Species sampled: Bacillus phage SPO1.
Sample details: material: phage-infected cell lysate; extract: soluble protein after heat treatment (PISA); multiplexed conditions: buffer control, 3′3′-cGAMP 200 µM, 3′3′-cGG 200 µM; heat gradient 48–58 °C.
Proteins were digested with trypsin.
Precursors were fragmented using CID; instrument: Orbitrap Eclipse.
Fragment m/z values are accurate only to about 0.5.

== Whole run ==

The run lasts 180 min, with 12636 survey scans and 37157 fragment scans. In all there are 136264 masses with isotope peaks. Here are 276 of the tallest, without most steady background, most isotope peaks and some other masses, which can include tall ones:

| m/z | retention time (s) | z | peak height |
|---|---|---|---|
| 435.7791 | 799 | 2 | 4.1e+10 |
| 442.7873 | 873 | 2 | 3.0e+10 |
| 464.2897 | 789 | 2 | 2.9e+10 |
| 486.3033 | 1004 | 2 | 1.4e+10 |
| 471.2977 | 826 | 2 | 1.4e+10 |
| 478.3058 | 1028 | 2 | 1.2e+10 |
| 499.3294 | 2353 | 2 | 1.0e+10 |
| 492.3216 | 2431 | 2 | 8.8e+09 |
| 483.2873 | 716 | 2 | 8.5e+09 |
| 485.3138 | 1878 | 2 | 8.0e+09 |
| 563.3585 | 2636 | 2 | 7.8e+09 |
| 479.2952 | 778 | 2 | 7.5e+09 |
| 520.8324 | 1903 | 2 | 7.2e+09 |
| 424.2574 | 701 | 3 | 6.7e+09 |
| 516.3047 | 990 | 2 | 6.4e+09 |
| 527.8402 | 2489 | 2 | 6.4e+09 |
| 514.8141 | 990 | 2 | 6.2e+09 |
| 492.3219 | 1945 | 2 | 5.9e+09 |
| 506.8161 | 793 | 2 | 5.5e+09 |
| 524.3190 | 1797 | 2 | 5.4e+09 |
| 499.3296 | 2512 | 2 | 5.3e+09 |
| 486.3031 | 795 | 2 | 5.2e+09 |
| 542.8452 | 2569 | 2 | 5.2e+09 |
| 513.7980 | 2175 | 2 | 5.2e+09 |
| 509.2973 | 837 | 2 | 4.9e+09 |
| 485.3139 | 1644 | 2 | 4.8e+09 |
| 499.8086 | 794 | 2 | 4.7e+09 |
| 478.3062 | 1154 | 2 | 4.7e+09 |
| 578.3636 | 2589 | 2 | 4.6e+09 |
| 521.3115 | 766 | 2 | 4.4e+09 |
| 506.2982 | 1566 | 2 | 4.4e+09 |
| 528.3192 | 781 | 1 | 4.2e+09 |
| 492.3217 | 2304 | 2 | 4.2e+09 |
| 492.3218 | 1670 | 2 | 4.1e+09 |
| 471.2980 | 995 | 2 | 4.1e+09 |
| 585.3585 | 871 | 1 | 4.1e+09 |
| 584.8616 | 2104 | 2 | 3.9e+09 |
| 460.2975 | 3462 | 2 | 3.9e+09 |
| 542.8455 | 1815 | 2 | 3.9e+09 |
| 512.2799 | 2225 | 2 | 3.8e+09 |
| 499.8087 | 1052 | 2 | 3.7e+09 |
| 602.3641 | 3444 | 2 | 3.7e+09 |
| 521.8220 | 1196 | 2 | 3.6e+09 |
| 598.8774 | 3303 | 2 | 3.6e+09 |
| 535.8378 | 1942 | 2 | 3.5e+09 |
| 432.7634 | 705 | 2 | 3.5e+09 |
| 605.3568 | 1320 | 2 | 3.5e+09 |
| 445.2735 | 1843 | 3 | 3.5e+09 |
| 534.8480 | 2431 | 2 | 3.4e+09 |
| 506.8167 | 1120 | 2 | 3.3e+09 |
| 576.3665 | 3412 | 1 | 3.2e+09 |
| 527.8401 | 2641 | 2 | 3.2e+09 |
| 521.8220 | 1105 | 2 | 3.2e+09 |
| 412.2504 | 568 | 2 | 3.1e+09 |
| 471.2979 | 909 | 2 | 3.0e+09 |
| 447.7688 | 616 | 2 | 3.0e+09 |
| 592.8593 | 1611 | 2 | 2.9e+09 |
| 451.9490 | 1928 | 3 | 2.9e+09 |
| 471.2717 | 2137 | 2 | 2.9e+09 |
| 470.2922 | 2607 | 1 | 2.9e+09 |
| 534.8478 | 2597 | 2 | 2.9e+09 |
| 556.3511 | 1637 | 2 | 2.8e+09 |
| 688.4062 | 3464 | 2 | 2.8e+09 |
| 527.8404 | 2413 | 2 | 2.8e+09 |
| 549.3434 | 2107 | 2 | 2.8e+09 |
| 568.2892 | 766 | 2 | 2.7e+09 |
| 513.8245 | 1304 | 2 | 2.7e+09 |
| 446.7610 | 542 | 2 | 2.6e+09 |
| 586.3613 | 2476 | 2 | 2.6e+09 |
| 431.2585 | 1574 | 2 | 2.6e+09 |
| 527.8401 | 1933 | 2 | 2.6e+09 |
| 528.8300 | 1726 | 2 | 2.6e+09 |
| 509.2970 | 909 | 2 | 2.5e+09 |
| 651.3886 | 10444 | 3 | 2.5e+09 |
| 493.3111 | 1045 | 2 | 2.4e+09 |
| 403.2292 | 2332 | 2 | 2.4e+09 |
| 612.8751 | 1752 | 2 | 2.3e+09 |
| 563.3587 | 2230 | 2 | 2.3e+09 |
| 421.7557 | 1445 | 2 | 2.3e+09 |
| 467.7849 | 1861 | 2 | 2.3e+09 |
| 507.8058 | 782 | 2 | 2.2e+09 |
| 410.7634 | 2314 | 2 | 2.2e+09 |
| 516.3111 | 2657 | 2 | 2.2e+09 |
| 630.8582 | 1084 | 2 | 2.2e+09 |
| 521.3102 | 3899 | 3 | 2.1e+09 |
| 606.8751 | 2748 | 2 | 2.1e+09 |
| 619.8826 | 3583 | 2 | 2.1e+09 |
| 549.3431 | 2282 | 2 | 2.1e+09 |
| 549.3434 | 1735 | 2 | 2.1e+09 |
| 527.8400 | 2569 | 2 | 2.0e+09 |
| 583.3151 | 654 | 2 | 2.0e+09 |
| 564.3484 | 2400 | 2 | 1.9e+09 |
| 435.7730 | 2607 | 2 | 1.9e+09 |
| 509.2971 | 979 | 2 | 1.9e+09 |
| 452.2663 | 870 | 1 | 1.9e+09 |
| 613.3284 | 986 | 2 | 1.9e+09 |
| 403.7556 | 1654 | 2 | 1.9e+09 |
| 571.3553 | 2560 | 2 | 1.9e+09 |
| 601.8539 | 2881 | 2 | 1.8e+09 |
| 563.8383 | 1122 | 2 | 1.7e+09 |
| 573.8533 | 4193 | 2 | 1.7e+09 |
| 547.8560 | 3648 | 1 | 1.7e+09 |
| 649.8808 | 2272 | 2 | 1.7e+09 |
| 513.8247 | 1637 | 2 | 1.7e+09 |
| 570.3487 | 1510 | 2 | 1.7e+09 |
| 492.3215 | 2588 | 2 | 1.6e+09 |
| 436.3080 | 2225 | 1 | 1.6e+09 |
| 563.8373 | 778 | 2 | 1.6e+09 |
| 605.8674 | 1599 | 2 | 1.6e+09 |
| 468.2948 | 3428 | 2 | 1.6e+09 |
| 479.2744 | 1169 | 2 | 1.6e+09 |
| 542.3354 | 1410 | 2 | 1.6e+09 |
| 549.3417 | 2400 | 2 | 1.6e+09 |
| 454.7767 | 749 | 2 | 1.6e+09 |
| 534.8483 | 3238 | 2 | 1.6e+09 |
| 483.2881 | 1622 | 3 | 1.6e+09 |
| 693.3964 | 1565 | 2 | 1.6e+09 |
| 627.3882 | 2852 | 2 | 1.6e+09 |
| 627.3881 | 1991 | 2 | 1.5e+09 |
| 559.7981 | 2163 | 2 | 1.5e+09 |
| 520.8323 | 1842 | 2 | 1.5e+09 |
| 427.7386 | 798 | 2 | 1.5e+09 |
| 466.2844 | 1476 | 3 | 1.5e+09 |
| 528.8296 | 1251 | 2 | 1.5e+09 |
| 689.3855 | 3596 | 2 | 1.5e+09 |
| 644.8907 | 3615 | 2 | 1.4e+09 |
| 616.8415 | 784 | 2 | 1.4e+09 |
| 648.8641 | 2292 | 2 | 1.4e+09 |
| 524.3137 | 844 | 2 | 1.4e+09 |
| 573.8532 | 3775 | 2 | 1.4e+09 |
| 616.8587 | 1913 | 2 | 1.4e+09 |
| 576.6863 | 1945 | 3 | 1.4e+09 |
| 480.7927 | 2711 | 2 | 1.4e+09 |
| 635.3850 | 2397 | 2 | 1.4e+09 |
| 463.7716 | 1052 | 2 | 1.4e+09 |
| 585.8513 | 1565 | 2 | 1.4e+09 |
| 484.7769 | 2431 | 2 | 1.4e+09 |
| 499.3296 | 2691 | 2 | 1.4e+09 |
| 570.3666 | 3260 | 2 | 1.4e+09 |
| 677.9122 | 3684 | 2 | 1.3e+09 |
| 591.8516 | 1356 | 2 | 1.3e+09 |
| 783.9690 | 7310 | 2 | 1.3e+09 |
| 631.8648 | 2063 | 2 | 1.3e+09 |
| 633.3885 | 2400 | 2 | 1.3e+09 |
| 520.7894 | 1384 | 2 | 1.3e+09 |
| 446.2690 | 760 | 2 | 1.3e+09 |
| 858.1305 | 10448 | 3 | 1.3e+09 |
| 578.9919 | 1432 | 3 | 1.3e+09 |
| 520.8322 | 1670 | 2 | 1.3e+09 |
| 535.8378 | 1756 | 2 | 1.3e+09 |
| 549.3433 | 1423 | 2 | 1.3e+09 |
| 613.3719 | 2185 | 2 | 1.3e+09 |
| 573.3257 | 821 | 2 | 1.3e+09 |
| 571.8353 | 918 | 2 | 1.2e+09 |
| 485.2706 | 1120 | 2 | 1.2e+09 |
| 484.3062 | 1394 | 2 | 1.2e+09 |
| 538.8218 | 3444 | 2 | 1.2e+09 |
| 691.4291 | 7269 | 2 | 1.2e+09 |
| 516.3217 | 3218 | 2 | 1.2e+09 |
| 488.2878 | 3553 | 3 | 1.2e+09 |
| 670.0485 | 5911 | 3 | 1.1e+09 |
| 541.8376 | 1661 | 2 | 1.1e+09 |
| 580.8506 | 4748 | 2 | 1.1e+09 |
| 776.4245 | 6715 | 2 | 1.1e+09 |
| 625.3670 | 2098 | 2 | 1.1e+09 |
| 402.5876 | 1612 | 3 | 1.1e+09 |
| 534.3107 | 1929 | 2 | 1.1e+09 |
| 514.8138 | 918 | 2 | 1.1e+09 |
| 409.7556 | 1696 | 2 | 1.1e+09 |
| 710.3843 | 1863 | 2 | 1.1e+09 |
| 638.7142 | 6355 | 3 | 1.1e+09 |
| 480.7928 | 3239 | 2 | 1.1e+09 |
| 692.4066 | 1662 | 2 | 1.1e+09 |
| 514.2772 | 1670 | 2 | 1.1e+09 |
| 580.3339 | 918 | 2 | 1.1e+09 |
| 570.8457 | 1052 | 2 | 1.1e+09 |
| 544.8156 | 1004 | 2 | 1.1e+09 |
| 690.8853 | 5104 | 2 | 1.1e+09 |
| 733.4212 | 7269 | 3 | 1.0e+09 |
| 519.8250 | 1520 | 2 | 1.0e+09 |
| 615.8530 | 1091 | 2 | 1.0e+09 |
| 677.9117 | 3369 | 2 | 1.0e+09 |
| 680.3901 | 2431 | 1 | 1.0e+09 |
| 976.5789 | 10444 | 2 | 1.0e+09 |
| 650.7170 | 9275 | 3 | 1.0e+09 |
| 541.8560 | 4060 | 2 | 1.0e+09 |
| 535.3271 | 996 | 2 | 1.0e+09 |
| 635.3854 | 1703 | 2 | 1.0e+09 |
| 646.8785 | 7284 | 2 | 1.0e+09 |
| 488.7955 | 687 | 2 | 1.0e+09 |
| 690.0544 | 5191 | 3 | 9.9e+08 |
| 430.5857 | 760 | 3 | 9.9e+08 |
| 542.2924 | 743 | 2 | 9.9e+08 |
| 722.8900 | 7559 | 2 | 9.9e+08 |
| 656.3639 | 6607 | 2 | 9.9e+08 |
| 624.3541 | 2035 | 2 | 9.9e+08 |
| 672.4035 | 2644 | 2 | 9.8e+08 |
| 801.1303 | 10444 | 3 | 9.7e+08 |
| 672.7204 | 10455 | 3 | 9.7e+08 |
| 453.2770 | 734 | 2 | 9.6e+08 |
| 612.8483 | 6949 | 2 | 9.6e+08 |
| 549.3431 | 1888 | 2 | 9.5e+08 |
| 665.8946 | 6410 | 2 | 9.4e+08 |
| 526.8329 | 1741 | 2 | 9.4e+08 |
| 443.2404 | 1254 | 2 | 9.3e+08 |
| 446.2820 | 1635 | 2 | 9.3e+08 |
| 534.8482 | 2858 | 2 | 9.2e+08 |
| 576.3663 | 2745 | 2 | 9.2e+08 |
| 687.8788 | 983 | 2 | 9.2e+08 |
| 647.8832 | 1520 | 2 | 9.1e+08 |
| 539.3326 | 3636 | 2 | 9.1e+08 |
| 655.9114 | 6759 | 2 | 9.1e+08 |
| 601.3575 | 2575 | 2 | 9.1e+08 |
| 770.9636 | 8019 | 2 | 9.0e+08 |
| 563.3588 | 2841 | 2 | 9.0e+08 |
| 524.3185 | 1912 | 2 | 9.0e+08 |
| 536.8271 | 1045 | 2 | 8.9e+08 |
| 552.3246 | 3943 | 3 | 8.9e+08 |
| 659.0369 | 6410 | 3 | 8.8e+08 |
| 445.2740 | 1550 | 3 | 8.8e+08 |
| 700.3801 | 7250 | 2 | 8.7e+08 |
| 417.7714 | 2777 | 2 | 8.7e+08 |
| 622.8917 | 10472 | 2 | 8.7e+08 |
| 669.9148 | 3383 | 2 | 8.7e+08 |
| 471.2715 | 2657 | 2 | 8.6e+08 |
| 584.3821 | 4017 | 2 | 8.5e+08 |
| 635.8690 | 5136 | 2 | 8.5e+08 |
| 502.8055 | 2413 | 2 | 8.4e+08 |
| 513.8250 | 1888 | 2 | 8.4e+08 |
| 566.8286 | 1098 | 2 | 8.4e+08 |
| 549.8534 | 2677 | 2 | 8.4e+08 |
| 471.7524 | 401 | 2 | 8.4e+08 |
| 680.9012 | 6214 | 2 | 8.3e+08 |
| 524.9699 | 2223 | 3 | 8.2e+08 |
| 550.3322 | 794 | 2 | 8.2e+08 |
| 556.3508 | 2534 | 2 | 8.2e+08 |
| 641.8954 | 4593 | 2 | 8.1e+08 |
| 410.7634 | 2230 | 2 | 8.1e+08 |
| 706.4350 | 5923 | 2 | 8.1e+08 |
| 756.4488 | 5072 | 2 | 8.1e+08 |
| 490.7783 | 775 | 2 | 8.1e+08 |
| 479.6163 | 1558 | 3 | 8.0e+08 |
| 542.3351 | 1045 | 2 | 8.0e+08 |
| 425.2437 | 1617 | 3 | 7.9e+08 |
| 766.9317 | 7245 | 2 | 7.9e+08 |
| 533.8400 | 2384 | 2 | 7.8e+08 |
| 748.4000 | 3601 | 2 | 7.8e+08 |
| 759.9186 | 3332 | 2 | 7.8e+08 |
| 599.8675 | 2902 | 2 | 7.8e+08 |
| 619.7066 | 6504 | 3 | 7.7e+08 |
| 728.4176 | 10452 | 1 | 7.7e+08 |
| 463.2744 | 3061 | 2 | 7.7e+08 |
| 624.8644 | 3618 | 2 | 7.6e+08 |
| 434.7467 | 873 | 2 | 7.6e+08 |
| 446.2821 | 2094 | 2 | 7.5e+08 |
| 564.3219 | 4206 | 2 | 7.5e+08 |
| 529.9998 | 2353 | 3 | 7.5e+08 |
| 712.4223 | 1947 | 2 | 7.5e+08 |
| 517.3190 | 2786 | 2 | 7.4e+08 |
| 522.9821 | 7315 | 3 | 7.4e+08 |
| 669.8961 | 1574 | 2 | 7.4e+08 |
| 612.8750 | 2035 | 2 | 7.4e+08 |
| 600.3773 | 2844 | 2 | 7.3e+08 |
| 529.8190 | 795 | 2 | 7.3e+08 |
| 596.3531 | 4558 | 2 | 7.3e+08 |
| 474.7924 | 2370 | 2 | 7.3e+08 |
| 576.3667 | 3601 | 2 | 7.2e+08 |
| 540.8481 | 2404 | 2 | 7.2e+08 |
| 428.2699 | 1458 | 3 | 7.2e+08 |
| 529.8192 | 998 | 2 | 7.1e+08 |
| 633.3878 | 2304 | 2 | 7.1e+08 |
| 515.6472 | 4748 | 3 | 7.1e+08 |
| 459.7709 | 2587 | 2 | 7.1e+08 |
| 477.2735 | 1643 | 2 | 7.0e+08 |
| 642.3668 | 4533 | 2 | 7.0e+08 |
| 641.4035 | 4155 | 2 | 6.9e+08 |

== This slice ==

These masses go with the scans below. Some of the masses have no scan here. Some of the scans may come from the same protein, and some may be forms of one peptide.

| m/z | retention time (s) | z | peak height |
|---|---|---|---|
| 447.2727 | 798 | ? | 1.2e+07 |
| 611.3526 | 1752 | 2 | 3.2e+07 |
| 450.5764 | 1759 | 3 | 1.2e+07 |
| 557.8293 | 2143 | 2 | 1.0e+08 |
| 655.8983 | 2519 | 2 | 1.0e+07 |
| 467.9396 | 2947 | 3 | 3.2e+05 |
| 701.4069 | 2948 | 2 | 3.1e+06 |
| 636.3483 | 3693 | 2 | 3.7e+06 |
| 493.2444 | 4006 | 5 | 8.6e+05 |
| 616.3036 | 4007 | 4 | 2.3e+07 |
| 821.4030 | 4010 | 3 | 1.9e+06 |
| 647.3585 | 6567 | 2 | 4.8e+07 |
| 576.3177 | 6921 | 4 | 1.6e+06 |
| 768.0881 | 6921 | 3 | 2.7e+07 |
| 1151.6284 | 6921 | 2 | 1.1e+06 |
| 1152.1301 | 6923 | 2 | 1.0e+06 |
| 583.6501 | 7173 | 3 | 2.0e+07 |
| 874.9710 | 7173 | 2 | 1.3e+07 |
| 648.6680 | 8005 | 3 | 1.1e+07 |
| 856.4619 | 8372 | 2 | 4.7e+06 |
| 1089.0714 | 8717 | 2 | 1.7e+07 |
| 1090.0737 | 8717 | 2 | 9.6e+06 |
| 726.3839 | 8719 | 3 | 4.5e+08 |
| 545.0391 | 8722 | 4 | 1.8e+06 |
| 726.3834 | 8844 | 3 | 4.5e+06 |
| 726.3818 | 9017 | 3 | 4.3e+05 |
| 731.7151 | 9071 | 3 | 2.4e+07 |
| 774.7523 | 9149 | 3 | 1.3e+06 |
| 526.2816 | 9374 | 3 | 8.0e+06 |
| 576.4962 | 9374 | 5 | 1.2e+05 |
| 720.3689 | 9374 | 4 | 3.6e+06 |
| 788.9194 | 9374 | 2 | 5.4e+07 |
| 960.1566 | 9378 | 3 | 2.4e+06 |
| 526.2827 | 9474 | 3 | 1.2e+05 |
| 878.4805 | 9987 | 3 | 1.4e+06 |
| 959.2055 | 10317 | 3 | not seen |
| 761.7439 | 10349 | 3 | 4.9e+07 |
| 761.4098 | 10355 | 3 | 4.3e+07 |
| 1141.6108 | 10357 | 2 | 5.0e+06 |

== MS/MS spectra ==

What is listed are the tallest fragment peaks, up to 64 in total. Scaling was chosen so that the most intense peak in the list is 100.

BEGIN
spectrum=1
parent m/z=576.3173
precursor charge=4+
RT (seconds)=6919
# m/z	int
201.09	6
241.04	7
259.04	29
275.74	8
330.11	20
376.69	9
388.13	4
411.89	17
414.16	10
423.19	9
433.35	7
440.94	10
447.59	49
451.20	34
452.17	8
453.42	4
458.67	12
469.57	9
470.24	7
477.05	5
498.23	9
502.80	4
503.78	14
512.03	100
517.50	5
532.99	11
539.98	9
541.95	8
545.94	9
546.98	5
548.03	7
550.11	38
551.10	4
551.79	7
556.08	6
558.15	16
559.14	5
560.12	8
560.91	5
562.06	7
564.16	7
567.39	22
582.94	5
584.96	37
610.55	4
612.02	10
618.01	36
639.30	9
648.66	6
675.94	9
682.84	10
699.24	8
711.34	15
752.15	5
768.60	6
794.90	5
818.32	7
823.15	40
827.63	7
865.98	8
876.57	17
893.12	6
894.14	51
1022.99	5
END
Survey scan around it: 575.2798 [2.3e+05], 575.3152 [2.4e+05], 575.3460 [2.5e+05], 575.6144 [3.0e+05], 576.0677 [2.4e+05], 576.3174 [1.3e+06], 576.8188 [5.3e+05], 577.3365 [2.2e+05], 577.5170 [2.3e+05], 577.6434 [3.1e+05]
Matches: {"(tmtpro)-DGFGAEGGSTITQQVVK(tmtpro)": "90%"}
Assignments:
* 550.11 = y2
* 451.20 = y1
* 711.34 = y11 2+
* 503.78 = y6 2+
* 532.99 = b9-H2O 2+
* 682.84 = y10 2+
* 498.23 = b8 2+
* 376.69 = b5 2+
* 452.17 = y1 M+1
* 541.95 = b9 2+
* 275.74 = y2 2+
* 827.63 = b14 2+
* 433.35 = y1-H2O
* 453.42 = y5 2+
* 551.10 = y2 M+1

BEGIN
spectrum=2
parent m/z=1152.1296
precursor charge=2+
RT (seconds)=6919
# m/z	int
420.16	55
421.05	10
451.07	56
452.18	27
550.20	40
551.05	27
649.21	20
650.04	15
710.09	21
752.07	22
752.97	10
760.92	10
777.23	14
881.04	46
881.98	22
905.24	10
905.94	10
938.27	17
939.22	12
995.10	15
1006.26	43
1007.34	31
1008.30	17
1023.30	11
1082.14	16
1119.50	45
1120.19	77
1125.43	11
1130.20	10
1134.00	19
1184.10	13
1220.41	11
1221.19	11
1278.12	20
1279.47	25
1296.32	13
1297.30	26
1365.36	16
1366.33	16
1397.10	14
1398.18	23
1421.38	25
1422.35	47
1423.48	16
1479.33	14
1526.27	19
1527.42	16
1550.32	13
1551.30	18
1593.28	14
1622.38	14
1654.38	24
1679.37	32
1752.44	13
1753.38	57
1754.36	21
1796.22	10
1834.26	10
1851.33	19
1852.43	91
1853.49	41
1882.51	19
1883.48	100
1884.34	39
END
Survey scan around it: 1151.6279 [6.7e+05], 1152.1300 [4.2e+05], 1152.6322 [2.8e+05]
Matches: {"(tmtpro)-DGFGAEGGSTITQQVVK(tmtpro) via the M+1 peak": "99%"}
Assignments:
* 451.07 = y1
* 420.16 = b1
* 881.04 = b6
* 1119.50 = y7
* 1006.26 = y6
* 550.20 = y2
* 1007.34 = y6 M+1
* 752.07 = b5
* 881.98 = b6 M+1
* 649.21 = y3
* 938.27 = b7
* 1082.14 = b9
* 777.23 = y4
* 1296.32 = b11
* 939.22 = b7 M+1
* 1220.41 = y8
* 752.97 = b5 M+1
* 905.24 = y5
* 421.05 = b1 M+1

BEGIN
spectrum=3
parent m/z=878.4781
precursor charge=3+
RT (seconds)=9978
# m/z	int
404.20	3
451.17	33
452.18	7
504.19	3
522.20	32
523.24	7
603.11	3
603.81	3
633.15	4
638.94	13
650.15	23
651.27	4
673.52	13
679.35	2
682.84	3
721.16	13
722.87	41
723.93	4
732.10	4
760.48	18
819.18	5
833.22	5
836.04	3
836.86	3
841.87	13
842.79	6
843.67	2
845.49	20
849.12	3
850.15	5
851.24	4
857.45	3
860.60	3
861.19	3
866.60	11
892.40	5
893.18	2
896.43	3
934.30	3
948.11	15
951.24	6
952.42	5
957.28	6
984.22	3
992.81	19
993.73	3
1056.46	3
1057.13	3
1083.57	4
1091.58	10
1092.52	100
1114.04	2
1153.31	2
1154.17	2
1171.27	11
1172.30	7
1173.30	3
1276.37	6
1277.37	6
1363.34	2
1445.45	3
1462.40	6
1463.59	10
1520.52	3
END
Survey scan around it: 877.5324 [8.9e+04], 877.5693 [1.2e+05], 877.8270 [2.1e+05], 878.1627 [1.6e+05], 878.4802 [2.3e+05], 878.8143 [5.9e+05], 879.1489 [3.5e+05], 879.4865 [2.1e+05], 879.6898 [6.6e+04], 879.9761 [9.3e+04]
Matches: {"(tmtpro)-VVFSEPELASVGYTEAQAK(tmtpro)": "99%"}
Assignments:
* 722.87 = b11-H2O 2+
* 451.17 = y1
* 522.20 = y2
* 650.15 = y3 or b3
* 992.81 = y16 2+ or b16 2+
* 760.48 = b12 2+
* 841.87 = b13 2+
* 638.94 = b9 2+
* 721.16 = y4
* 1171.27 = y8
* 1091.58 = b18 2+
* 452.18 = y1 M+1
* 523.24 = y2 M+1
* 1172.30 = y8 M+1
* 1276.37 = b9
* 1277.37 = b9 M+1
* 951.24 = y6
* 850.15 = y5
* 892.40 = b14 2+
* 1056.46 = b17 2+
* 504.19 = y2-H2O
* 934.30 = y6-NH3
* 404.20 = b1
* 679.35 = y10 2+
* 1153.31 = y8-H2O

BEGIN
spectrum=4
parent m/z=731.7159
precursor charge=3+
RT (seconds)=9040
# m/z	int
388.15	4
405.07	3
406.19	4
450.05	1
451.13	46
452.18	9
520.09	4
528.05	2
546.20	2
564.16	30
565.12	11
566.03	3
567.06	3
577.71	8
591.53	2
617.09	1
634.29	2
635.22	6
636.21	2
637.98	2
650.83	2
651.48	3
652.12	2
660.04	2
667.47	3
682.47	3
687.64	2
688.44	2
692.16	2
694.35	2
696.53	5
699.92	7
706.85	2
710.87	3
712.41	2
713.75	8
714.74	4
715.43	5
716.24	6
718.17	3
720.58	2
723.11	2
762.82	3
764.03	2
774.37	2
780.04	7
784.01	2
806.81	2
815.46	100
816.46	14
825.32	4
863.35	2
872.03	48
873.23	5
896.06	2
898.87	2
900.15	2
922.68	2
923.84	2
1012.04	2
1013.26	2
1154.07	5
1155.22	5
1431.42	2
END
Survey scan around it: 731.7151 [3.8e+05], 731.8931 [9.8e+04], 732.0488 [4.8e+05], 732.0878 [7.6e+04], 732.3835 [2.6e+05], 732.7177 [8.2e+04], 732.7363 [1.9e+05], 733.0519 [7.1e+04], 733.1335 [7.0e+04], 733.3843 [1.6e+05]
Matches: {"(tmtpro)-TGNDAM(diox)EVFEQALK(tmtpro)": "80%", "something else": "20%"}
Assignments:
* 815.46 = b12 2+
* 872.03 = b13 2+
* 451.13 = y1
* 564.16 = y2
* 565.12 = y2 M+1
* 452.18 = y1 M+1
* 577.71 = b8 2+
* 635.22 = y3
* 406.19 = b1
* 546.20 = y2-H2O
* 636.21 = y3 M+1

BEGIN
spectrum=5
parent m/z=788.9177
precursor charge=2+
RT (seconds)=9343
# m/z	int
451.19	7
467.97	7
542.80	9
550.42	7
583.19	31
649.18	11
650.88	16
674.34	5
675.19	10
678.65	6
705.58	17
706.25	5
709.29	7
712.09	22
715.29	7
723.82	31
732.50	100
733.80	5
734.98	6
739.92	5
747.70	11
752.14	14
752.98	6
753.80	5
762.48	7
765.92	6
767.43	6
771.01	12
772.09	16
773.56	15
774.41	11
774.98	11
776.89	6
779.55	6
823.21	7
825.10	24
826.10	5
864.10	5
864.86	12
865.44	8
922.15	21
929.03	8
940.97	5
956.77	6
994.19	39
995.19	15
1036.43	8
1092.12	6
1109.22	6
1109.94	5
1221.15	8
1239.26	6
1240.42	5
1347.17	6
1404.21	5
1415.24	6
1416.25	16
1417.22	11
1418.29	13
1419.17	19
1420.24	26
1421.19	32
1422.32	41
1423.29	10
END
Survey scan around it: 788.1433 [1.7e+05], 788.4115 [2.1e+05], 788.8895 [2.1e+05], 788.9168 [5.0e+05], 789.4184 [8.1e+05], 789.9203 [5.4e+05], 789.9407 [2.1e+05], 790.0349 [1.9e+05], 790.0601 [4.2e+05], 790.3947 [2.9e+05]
Matches: {"(tmtpro)-YDELPLGFYR": "99%"}
From: Gp16.1 (16.1, B6V2Q6)
Assignments:
* 994.19 = y8
* 583.19 = b2
* 825.10 = b4
* 712.09 = b3
* 922.15 = b5
* 995.19 = y8 M+1
* 752.14 = y6
* 865.44 = y7
* 752.98 = y6 M+1
* 1239.26 = b8
* 1109.22 = y9
* 826.10 = b4 M+1
* 1240.42 = b8 M+1

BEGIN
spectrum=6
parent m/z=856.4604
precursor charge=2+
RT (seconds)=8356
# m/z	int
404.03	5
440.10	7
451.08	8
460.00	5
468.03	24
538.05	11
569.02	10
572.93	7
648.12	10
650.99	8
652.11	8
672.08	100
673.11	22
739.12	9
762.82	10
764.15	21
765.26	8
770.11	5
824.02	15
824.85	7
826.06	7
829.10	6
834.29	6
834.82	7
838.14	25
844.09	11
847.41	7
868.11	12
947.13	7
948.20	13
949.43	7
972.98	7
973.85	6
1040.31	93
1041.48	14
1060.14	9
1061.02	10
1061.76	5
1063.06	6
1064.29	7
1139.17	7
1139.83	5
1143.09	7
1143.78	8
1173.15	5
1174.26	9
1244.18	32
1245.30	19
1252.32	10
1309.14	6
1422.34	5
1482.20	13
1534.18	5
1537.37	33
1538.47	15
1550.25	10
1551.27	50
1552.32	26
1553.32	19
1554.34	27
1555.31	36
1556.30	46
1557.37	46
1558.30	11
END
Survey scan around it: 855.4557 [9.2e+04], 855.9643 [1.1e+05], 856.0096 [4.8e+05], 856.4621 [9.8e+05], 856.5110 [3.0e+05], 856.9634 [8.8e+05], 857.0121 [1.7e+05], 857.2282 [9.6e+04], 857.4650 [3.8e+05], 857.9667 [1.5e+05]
Matches: {"(tmtpro)-YTGLEGDVLGIDR": "99%"}
Assignments:
* 672.08 = y6
* 1040.31 = b7
* 1537.37 = b12
* 1244.18 = y12
* 468.03 = b1
* 673.11 = y6 M+1
* 1245.30 = y12 M+1
* 1538.47 = b12 M+1
* 1041.48 = b7 M+1
* 868.11 = b5
* 844.09 = y8
* 1252.32 = b9
* 569.02 = b2
* 739.12 = b4
* 440.10 = a1
* 572.93 = y5
* 1139.17 = b8
* 1422.34 = b11
* 770.11 = y7-NH3
* 460.00 = y4

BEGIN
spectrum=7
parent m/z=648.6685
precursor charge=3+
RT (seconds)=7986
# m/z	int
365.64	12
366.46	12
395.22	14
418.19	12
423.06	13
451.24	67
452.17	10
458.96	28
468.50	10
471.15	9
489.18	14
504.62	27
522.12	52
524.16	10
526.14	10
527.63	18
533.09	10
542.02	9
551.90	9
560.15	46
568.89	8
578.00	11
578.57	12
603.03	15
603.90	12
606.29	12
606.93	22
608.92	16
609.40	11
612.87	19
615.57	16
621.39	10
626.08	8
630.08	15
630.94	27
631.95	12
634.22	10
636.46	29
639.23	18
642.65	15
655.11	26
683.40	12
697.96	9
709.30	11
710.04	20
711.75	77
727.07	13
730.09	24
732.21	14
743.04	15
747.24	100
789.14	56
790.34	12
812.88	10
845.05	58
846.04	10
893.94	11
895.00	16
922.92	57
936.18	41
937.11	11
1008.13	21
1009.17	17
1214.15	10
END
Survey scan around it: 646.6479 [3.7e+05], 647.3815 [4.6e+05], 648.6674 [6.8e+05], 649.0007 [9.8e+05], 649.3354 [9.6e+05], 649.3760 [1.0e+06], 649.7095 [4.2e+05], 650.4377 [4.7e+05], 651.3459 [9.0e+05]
Matches: {"(tmtpro)-LANEGFYDGLTFHR": "99%"}
Assignments:
* 845.05 = y7
* 789.14 = b5
* 560.15 = y4
* 936.18 = b6
* 458.96 = y3
* 504.62 = y8 2+
* 655.11 = y5-H2O
* 730.09 = y6
* 1008.13 = y8
* 1009.17 = y8 M+1
* 743.04 = b11 2+
* 642.65 = precursor-H2O 3+
* 603.03 = b3
* 489.18 = b2
* 732.21 = b4
* 423.06 = y7 2+
* 418.19 = b1
* 365.64 = y6 2+
* 790.34 = b5 M+1
* 937.11 = b6 M+1
* 578.00 = y9 2+
* 846.04 = y7 M+1
* 542.02 = y4-H2O

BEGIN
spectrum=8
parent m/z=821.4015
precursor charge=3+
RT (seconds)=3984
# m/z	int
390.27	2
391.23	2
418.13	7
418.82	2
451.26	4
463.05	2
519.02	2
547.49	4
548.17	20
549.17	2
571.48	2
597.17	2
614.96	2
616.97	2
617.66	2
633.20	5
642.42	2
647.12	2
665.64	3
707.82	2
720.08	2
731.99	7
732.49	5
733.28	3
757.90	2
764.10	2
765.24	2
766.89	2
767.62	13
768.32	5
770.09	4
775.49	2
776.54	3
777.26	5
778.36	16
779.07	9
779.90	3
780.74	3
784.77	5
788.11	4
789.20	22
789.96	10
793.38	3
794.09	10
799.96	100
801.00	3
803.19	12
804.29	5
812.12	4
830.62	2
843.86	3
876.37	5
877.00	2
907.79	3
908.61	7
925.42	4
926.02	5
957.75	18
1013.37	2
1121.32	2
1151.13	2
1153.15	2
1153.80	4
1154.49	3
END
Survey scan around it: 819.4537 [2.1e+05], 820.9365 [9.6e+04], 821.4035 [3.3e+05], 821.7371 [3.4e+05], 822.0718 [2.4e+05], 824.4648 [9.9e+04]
Matches: {"(tmtpro)-GTFTM(ox)HM(ox)DHYEEVPK(tmtpro)": "99%"}
Assignments:
* 548.17 = y2
* 957.75 = b13 2+
* 803.19 = y10 2+
* 794.09 = y10-H2O 2+
* 779.07 = b10 2+
* 908.61 = b12 2+
* 876.37 = y11 2+
* 451.26 = y1
* 776.54 = y4
* 843.86 = b11 2+
* 549.17 = y2 M+1

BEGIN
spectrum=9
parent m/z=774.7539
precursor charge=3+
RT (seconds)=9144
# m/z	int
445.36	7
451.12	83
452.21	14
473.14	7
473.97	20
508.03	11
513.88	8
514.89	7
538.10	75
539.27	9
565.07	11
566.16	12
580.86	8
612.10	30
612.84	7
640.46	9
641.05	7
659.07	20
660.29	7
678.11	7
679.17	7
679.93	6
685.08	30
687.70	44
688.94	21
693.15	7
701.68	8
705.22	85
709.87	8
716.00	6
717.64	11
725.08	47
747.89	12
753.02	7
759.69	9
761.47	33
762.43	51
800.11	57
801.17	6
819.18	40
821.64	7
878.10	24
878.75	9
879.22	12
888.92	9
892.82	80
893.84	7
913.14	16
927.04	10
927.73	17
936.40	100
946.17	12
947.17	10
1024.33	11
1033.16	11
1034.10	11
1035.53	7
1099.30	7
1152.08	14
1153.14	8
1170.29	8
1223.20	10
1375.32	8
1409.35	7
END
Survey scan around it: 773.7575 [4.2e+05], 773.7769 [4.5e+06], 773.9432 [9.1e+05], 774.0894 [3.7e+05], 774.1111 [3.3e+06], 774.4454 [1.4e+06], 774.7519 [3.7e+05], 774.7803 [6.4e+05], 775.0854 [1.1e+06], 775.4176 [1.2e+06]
Matches: {"(tmtpro)-QLISDYQAGEIDFSK(tmtpro)": "99%"}
Assignments:
* 936.40 = b14 2+
* 705.22 = b10 2+
* 451.12 = y1
* 892.82 = b13 2+
* 538.10 = y2
* 800.11 = y4
* 819.18 = b12 2+
* 761.47 = b11 2+
* 685.08 = y3
* 612.10 = b8 2+
* 659.07 = b3
* 913.14 = y5
* 452.21 = y1 M+1
* 1024.33 = b6
* 1223.20 = b8
* 640.46 = b9 2+ or y9-H2O 2+
* 539.27 = y2 M+1
* 888.92 = y13 2+
* 1170.29 = y8
* 1099.30 = y7
* 1409.35 = b10
* 801.17 = y4 M+1

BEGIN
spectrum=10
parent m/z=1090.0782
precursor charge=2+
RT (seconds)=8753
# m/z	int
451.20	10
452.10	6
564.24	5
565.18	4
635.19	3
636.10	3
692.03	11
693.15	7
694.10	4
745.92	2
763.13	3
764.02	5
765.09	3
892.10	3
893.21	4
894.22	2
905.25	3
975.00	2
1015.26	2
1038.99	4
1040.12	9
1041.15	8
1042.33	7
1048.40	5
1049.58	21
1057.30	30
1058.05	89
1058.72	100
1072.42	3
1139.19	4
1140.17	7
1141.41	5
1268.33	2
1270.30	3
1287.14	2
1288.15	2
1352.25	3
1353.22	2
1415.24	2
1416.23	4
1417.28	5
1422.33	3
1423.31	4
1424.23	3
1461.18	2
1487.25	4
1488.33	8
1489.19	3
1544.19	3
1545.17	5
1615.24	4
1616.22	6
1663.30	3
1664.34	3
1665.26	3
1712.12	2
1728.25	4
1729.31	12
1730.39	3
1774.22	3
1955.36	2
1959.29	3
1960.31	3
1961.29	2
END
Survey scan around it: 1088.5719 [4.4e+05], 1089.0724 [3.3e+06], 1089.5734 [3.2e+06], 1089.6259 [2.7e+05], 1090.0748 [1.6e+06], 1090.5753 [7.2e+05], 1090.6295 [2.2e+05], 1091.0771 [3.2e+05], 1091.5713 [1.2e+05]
Matches: {"(tmtpro)-TGNDAM(ox)EVFEQ(deam)ALK(tmtpro) via the M+1 peak": "25%", "(tmtpro)-TGN(deam)DAM(ox)EVFEQALK(tmtpro) via the M+1 peak": "5%", "something else": "70%"}
Assignments, assuming the first:
* 692.03 = b4
* 451.20 = y1
* 1040.12 = y6
* 564.24 = y2
* 764.02 = y4
* 1038.99 = b7
* 1139.19 = y7
* 893.21 = y5
* 635.19 = y3
* 763.13 = b5
* 892.10 = b6-H2O
* 745.92 = b5-NH3
* 894.22 = y5 M+1
* 1415.24 = y9

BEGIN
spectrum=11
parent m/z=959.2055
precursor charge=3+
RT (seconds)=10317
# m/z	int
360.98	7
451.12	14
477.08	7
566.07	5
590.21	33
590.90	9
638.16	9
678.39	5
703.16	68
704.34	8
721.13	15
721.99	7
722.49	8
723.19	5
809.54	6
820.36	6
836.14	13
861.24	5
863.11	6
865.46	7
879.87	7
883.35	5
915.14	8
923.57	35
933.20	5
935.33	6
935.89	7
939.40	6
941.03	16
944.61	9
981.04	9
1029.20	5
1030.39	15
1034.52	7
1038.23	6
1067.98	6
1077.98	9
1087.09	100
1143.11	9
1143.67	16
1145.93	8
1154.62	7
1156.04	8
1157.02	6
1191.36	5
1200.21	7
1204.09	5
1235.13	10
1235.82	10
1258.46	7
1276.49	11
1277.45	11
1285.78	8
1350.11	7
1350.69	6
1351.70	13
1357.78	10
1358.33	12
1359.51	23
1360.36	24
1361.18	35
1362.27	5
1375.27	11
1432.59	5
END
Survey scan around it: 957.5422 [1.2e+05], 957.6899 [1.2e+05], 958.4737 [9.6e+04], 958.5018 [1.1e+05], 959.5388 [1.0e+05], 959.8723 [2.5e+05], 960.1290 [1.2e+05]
Matches: {"(tmtpro)-TALLPDDVENAGVLEVVDNRK(tmtpro)": "99%"}
From: Gp16.1 (16.1, B6V2Q6)
Assignments:
* 1087.09 = y17 2+
* 703.16 = b4
* 923.57 = y14 2+
* 590.21 = b3
* 1143.67 = y18 2+
* 1030.39 = b7
* 721.13 = y3
* 451.12 = y1
* 836.14 = y4
* 1276.49 = y8
* 1235.82 = y20 2+
* 981.04 = y15 2+
* 1077.98 = b18 2+ or y17-H2O 2+
* 915.14 = b6
* 722.49 = b11 2+
* 704.34 = b4 M+1
* 1200.21 = y19 2+
* 477.08 = b2
* 1034.52 = y6
* 360.98 = y3 2+
* 721.99 = y3 M+1
* 1258.46 = b9
* 935.33 = y5
* 1038.23 = y16 2+
* 809.54 = y12 2+
* 1204.09 = b20-H2O 2+
* 1432.59 = y10

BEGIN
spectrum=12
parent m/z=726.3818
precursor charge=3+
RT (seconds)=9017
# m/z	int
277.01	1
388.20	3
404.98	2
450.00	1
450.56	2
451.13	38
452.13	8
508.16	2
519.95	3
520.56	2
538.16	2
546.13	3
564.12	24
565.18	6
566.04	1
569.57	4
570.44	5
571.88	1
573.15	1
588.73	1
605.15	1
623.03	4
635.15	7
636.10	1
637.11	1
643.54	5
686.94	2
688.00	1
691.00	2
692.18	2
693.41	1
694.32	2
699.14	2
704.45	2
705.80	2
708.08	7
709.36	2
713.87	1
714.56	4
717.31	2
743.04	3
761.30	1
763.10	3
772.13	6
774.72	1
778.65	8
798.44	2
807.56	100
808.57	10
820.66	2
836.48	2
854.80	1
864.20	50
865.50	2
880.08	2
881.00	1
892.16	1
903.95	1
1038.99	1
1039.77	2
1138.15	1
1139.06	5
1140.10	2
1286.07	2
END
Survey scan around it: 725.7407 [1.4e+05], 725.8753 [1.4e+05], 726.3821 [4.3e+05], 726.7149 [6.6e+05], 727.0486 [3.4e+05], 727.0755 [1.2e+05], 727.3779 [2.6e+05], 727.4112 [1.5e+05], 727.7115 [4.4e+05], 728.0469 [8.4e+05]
Matches: {"(tmtpro)-TGNDAM(ox)EVFEQALK(tmtpro)": "99%"}
Assignments:
* 807.56 = b12 2+
* 864.20 = b13 2+
* 451.13 = y1
* 564.12 = y2
* 452.13 = y1 M+1
* 635.15 = y3
* 565.18 = y2 M+1
* 546.13 = y2-H2O
* 692.18 = b4
* 636.10 = y3 M+1

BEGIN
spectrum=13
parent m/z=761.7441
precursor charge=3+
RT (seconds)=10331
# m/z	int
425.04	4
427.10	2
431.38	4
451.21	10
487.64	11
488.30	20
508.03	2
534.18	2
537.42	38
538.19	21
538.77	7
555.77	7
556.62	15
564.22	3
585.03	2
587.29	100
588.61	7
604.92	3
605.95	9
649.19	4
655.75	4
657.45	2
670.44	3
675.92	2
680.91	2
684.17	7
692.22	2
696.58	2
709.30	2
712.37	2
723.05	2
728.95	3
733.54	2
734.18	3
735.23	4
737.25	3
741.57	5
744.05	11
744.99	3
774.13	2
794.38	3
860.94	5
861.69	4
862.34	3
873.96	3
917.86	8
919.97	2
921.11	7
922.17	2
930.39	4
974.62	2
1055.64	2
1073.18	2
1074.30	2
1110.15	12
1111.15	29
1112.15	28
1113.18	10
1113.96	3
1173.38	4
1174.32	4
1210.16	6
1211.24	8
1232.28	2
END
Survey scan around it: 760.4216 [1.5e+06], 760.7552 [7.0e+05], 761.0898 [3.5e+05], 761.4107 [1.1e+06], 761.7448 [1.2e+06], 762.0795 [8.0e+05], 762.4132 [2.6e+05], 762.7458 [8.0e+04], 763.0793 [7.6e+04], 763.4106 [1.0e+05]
Matches: {"(tmtpro)-LDSIQLVVPDDSGTISYR via the M+1 peak": "75%", "something else": "25%"}
From: Gp16.1 (16.1, B6V2Q6), if the peptide is right
Assignments:
* 587.29 = b8 2+
* 537.42 = b7 2+
* 487.64 = b6 2+
* 555.77 = y10 2+
* 425.04 = y3
* 974.62 = b6
* 1055.64 = b7-H2O

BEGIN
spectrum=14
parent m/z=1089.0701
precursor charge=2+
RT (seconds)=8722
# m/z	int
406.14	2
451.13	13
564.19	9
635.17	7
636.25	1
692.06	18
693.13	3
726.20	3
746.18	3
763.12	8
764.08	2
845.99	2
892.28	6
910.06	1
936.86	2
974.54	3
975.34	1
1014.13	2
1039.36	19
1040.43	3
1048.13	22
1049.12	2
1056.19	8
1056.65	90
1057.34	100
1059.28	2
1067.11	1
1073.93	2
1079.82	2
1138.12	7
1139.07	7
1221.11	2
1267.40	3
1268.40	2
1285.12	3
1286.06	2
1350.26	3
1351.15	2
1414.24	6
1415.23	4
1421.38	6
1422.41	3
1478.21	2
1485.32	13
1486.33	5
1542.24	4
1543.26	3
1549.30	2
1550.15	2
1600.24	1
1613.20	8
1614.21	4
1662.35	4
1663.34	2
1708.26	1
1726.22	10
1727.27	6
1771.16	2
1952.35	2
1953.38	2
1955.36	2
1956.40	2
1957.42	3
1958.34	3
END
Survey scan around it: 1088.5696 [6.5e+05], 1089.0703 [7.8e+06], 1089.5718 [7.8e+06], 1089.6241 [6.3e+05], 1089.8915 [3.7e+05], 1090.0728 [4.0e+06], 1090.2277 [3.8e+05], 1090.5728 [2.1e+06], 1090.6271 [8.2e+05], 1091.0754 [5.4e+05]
Same neutral mass as scan 12, in a different charge state, but 5 min earlier. Recurring here: scan 12's b4, y1, y2 and y3.
Matches: {"(tmtpro)-TGNDAM(ox)EVFEQALK(tmtpro)": "99%"}
Assignments:
* 1039.36 = y6
* 692.06 = b4
* 451.13 = y1
* 1485.32 = y10
* 564.19 = y2
* 635.17 = y3
* 1138.12 = b8
* 1486.33 = y10 M+1
* 1040.43 = y6 M+1
* 693.13 = b4 M+1
* 1079.82 = precursor-H2O 2+
* 636.25 = y3 M+1

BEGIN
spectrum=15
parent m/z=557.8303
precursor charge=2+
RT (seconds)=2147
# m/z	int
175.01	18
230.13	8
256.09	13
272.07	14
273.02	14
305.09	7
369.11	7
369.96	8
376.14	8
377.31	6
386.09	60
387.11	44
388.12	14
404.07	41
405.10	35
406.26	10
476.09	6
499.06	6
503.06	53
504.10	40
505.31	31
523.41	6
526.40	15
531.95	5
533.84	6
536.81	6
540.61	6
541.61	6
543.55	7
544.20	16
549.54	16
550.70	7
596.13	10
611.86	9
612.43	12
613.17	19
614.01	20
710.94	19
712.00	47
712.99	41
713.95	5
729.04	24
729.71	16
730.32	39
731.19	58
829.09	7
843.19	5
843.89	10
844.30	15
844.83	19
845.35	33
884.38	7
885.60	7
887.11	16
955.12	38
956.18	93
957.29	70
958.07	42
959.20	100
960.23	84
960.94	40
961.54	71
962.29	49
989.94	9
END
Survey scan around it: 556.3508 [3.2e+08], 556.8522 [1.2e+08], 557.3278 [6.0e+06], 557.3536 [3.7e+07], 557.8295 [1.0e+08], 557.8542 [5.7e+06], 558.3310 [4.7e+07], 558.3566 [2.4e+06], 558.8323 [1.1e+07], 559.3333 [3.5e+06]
Matches: {"(tmtpro)-VVPENPR": "90%"}
Assignments:
* 386.09 = y3
* 503.06 = b2
* 404.07 = b1
* 729.04 = b4
* 710.94 = y6
* 175.01 = y1
* 272.07 = y2
* 611.86 = y5
* 376.14 = a1
* 369.11 = y3-NH3
* 843.19 = b5

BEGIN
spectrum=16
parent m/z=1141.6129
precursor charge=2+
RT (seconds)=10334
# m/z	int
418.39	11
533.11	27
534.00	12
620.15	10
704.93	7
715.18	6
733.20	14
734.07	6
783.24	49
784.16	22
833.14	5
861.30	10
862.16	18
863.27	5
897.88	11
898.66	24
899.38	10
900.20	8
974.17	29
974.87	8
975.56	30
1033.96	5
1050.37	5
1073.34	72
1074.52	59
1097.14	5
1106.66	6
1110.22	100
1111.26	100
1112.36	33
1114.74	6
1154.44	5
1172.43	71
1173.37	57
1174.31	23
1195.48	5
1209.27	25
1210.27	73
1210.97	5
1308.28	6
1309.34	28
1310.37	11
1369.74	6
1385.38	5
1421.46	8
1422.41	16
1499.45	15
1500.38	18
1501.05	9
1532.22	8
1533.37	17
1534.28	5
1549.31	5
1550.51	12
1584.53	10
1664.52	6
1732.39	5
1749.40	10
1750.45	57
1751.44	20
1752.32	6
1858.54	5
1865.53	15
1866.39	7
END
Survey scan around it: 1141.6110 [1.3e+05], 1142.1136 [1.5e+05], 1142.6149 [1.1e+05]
Matches: {"(tmtpro)-LDSIQLVVPDDSGTISYR": "99%"}
From: Gp16.1 (16.1, B6V2Q6)
Assignments:
* 1110.22 = y10
* 1073.34 = b7
* 1172.43 = b8
* 1074.52 = b7 M+1
* 1173.37 = b8 M+1
* 783.24 = y7
* 974.17 = b6
* 533.11 = b2
* 1209.27 = y11
* 784.16 = y7 M+1
* 1499.45 = b11
* 733.20 = b4
* 534.00 = b2 M+1
* 861.30 = b5
* 620.15 = b3
* 1749.40 = y16
* 1421.46 = y13
* 1308.28 = y12
* 734.07 = b4 M+1
* 715.18 = b4-H2O
* 1154.44 = b8-H2O
* 833.14 = a5

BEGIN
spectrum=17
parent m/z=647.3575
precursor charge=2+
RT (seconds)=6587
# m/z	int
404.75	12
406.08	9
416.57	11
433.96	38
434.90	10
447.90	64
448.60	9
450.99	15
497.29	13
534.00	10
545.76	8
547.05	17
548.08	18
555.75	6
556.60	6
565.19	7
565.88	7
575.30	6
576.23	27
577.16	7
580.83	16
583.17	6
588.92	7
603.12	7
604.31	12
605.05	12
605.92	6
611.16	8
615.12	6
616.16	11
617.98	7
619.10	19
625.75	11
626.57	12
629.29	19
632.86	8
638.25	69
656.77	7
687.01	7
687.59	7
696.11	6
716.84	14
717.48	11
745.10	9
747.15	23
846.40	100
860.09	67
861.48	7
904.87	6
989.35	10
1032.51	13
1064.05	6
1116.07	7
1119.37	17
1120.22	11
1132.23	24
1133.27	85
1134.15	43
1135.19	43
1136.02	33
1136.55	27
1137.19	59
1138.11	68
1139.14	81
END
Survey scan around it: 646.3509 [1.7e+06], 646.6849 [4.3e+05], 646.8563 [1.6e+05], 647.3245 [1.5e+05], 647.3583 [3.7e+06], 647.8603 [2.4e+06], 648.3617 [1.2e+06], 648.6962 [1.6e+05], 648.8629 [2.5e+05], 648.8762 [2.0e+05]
Matches: {"(tmtpro)-EIGLEWSR": "99%"}
Assignments:
* 846.40 = b5
* 638.25 = precursor-H2O 2+
* 860.09 = y7
* 447.90 = y3
* 433.96 = b1
* 576.23 = a3
* 747.15 = y6
* 1119.37 = b7
* 547.05 = b2
* 1032.51 = b6
* 604.31 = b3
* 1120.22 = b7 M+1
* 434.90 = b1 M+1
* 406.08 = a1

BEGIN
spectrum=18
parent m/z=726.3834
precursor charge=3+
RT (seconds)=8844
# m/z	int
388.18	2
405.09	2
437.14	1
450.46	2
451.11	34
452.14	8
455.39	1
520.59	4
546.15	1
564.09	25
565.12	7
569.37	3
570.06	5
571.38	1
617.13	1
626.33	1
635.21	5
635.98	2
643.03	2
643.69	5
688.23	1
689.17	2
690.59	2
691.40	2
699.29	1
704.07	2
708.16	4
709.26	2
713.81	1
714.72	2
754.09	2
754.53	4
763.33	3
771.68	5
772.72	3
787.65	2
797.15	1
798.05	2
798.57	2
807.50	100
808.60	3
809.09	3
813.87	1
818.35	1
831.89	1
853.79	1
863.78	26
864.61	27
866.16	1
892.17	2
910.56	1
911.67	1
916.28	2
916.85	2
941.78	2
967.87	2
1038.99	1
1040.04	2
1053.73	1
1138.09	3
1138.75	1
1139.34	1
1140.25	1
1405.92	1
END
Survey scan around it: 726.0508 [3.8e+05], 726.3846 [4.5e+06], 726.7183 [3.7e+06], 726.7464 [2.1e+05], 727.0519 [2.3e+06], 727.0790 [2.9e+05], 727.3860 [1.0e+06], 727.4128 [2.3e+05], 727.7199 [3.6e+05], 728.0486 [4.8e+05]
The same neutral mass as scan 14, in a different charge state, but 2 min later. Shared peaks include that scan's y1, y2 and y3.
Matches: {"(tmtpro)-TGNDAM(ox)EVFEQALK(tmtpro)": "99%"}
Assignments:
* 807.50 = b12 2+
* 451.11 = y1
* 863.78 = b13 2+
* 564.09 = y2
* 452.14 = y1 M+1
* 565.12 = y2 M+1
* 635.21 = y3
* 771.68 = b11 2+
* 643.03 = b9 2+

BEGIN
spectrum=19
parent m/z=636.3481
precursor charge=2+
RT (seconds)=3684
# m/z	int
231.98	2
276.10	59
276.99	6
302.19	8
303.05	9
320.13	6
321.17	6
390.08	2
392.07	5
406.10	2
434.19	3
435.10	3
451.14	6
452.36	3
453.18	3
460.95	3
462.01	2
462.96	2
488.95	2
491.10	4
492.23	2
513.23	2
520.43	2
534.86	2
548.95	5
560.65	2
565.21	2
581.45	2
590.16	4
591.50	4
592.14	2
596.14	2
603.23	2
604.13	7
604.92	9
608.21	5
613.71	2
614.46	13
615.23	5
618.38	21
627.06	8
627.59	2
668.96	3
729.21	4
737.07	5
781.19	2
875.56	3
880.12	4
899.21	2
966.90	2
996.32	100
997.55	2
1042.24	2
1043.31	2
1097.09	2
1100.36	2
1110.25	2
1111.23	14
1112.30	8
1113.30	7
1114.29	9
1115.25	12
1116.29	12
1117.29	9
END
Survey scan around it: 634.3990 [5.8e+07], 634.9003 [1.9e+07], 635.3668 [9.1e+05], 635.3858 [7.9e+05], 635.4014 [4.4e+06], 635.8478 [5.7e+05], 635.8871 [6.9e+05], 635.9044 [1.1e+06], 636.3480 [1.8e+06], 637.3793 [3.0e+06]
Matches: {"(tmtpro)-SVVFSGDTR": "90%"}
Assignments:
* 996.32 = b7
* 276.10 = y2
* 392.07 = b1
* 590.16 = b3
* 491.10 = b2

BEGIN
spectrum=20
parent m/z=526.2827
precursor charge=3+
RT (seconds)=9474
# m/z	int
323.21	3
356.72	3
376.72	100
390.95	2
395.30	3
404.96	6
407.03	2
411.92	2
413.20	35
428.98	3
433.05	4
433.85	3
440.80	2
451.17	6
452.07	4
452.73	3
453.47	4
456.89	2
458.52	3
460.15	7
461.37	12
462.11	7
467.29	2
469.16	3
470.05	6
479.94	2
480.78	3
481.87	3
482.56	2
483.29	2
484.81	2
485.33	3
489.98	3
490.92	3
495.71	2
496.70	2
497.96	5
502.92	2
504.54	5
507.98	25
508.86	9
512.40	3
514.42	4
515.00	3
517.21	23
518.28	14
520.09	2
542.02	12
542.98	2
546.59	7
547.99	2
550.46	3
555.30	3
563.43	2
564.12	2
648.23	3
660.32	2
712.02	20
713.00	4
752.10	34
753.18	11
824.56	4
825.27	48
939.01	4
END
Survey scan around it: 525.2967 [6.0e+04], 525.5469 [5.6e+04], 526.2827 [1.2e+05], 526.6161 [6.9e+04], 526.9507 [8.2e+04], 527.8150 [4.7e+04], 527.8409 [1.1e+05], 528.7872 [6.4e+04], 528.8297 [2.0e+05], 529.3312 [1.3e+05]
Same neutral mass as scan 5, at another charge, but 2 min later. Recurring here: scan 5's b3, b4 and y6.
Matches: {"(tmtpro)-YDELPLGFYR": "98%"}
From: Gp16.1 (16.1, B6V2Q6)
Assignments:
* 376.72 = y6 2+
* 825.27 = b4
* 413.20 = b4 2+
* 752.10 = y6
* 712.02 = b3
* 542.02 = y4
* 461.37 = b5 2+
* 753.18 = y6 M+1
* 713.00 = b3 M+1
* 542.98 = y4 M+1

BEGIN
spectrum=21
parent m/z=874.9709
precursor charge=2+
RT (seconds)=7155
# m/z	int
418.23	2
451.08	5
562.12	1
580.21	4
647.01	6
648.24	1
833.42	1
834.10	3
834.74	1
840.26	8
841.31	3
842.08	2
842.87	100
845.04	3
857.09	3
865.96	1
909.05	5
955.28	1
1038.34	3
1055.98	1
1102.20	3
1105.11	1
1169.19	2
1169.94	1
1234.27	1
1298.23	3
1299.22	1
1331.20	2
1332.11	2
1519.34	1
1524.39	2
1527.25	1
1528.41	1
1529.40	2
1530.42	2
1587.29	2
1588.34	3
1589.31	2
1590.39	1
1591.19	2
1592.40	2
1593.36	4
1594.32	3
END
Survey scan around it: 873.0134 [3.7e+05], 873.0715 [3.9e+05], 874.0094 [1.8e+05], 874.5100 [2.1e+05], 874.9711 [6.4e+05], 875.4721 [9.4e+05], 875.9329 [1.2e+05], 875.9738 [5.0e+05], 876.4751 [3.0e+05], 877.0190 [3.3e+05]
Matches: {"(tmtpro)-LNDM(ox)DFIEK(tmtpro)": "99%"}
Assignments:
* 840.26 = y4
* 647.01 = b3
* 451.08 = y1
* 909.05 = b5
* 580.21 = y2
* 1102.20 = y6
* 841.31 = y4 M+1
* 1038.34 = b6-H2O
* 1298.23 = b8
* 1169.19 = b7
* 1299.22 = b8 M+1

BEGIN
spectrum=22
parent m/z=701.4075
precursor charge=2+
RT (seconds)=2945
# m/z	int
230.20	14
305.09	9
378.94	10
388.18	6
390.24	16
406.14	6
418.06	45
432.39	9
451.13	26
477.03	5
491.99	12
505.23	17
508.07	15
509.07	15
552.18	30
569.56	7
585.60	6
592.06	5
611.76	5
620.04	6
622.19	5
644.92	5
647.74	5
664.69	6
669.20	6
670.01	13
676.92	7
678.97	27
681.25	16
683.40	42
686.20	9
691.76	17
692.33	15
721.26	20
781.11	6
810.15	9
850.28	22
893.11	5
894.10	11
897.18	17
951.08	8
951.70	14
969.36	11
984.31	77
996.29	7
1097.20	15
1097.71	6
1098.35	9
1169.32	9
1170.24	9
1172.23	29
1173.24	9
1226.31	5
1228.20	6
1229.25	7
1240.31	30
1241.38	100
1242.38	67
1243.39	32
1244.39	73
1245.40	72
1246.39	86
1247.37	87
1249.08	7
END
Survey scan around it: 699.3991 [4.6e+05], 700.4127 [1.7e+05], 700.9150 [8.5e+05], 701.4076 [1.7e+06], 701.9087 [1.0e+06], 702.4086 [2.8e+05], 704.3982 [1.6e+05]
Matches: {"(tmtpro)-LSSEETK(tmtpro)": "85%", "something else": "15%"}
Assignments:
* 984.31 = y6
* 418.06 = b1
* 552.18 = y2
* 451.13 = y1
* 850.28 = b5
* 721.26 = b4
* 897.18 = y5
* 505.23 = b2
* 681.25 = y3
* 390.24 = a1
* 692.33 = precursor-H2O 2+
* 810.15 = y4
* 592.06 = b3
* 477.03 = a2

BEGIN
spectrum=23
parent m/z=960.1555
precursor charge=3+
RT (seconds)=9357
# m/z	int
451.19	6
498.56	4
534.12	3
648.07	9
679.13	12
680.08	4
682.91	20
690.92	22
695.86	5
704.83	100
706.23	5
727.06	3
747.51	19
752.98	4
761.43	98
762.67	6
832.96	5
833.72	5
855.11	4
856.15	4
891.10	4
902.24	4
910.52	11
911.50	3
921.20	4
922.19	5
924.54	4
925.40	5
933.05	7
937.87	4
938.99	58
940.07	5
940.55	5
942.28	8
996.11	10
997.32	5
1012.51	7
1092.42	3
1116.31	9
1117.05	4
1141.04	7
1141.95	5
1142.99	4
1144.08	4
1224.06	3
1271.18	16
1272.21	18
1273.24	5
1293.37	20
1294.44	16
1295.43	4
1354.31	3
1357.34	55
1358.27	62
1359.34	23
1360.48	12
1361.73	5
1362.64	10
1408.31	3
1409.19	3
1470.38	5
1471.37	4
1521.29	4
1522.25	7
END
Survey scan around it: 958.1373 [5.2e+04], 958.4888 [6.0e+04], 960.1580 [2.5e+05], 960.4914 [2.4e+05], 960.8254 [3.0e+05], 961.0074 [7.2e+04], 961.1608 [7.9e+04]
Matches: {"(tmtpro)-EVDANYFQHIPYLEQEM(ox)K(tmtpro)": "99%"}
Assignments:
* 704.83 = b9 2+
* 761.43 = b10 2+
* 938.99 = b13-H2O 2+
* 1357.34 = y8
* 1271.18 = b8
* 679.13 = y8 2+
* 996.11 = b6
* 648.07 = b3
* 1116.31 = y15 2+
* 1141.04 = b16 2+
* 451.19 = y1
* 1470.38 = y9
* 1471.37 = y9 M+1
* 855.11 = y4
* 891.10 = b12 2+
* 1409.19 = b9 M+1
* 727.06 = y3
* 1408.31 = b9

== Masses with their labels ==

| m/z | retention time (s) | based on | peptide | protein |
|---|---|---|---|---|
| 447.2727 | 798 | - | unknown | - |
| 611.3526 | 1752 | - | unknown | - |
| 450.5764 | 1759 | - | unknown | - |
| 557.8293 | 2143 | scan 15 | (tmtpro)-VVPENPR | - |
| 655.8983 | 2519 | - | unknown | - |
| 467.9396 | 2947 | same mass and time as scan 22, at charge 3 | (tmtpro)-LSSEETK(tmtpro) | - |
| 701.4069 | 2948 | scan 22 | (tmtpro)-LSSEETK(tmtpro) | - |
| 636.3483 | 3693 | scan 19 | (tmtpro)-SVVFSGDTR | - |
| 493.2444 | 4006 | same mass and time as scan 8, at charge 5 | (tmtpro)-GTFTM(ox)HM(ox)DHYEEVPK(tmtpro) | - |
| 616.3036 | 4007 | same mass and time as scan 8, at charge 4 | (tmtpro)-GTFTM(ox)HM(ox)DHYEEVPK(tmtpro) | - |
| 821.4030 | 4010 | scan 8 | (tmtpro)-GTFTM(ox)HM(ox)DHYEEVPK(tmtpro) | - |
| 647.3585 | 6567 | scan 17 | (tmtpro)-EIGLEWSR | - |
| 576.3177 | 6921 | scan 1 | (tmtpro)-DGFGAEGGSTITQQVVK(tmtpro) | - |
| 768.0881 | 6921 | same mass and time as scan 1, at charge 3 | (tmtpro)-DGFGAEGGSTITQQVVK(tmtpro) | - |
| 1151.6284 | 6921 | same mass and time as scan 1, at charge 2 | (tmtpro)-DGFGAEGGSTITQQVVK(tmtpro) | - |
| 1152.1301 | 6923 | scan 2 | (tmtpro)-DGFGAEGGSTITQQVVK(tmtpro) via the M+1 peak | - |
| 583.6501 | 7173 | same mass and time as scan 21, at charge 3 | (tmtpro)-LNDM(ox)DFIEK(tmtpro) | - |
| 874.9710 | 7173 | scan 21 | (tmtpro)-LNDM(ox)DFIEK(tmtpro) | - |
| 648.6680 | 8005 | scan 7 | (tmtpro)-LANEGFYDGLTFHR | - |
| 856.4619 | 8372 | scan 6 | (tmtpro)-YTGLEGDVLGIDR | - |
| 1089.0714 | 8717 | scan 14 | (tmtpro)-TGNDAM(ox)EVFEQALK(tmtpro) | - |
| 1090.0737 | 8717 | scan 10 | (tmtpro)-TGNDAM(ox)EVFEQ(deam)ALK(tmtpro) via the M+1 peak (only a guess) | - |
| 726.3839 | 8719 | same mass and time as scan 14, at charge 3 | (tmtpro)-TGNDAM(ox)EVFEQALK(tmtpro) | - |
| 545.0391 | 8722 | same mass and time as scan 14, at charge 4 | (tmtpro)-TGNDAM(ox)EVFEQALK(tmtpro) | - |
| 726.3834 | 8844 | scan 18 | (tmtpro)-TGNDAM(ox)EVFEQALK(tmtpro) | - |
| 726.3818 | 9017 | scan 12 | (tmtpro)-TGNDAM(ox)EVFEQALK(tmtpro) | - |
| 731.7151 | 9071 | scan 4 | (tmtpro)-TGNDAM(diox)EVFEQALK(tmtpro) (uncertain) | - |
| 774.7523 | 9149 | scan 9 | (tmtpro)-QLISDYQAGEIDFSK(tmtpro) | - |
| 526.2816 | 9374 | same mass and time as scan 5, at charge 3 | (tmtpro)-YDELPLGFYR | Gp16.1 (B6V2Q6) |
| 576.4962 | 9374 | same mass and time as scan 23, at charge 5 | (tmtpro)-EVDANYFQHIPYLEQEM(ox)K(tmtpro) | - |
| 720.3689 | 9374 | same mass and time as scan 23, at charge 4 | (tmtpro)-EVDANYFQHIPYLEQEM(ox)K(tmtpro) | - |
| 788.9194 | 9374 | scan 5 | (tmtpro)-YDELPLGFYR | Gp16.1 (B6V2Q6) |
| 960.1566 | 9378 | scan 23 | (tmtpro)-EVDANYFQHIPYLEQEM(ox)K(tmtpro) | - |
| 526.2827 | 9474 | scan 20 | (tmtpro)-YDELPLGFYR | Gp16.1 (B6V2Q6) |
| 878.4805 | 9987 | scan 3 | (tmtpro)-VVFSEPELASVGYTEAQAK(tmtpro) | - |
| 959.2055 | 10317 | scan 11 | (tmtpro)-TALLPDDVENAGVLEVVDNRK(tmtpro) | Gp16.1 (B6V2Q6) |
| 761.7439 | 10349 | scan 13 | (tmtpro)-LDSIQLVVPDDSGTISYR via the M+1 peak (uncertain) | Gp16.1 (B6V2Q6), if the peptide is right |
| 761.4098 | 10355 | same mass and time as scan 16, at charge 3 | (tmtpro)-LDSIQLVVPDDSGTISYR | Gp16.1 (B6V2Q6) |
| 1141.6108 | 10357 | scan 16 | (tmtpro)-LDSIQLVVPDDSGTISYR | Gp16.1 (B6V2Q6) |

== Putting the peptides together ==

- Scans 5, 11, 16 and 20: 3 peptides of Gp16.1 (16.1, B6V2Q6). These scans cover residues 57-74, 102-111 and 130-150 of its 168 residues. Scan 13 may belong here too.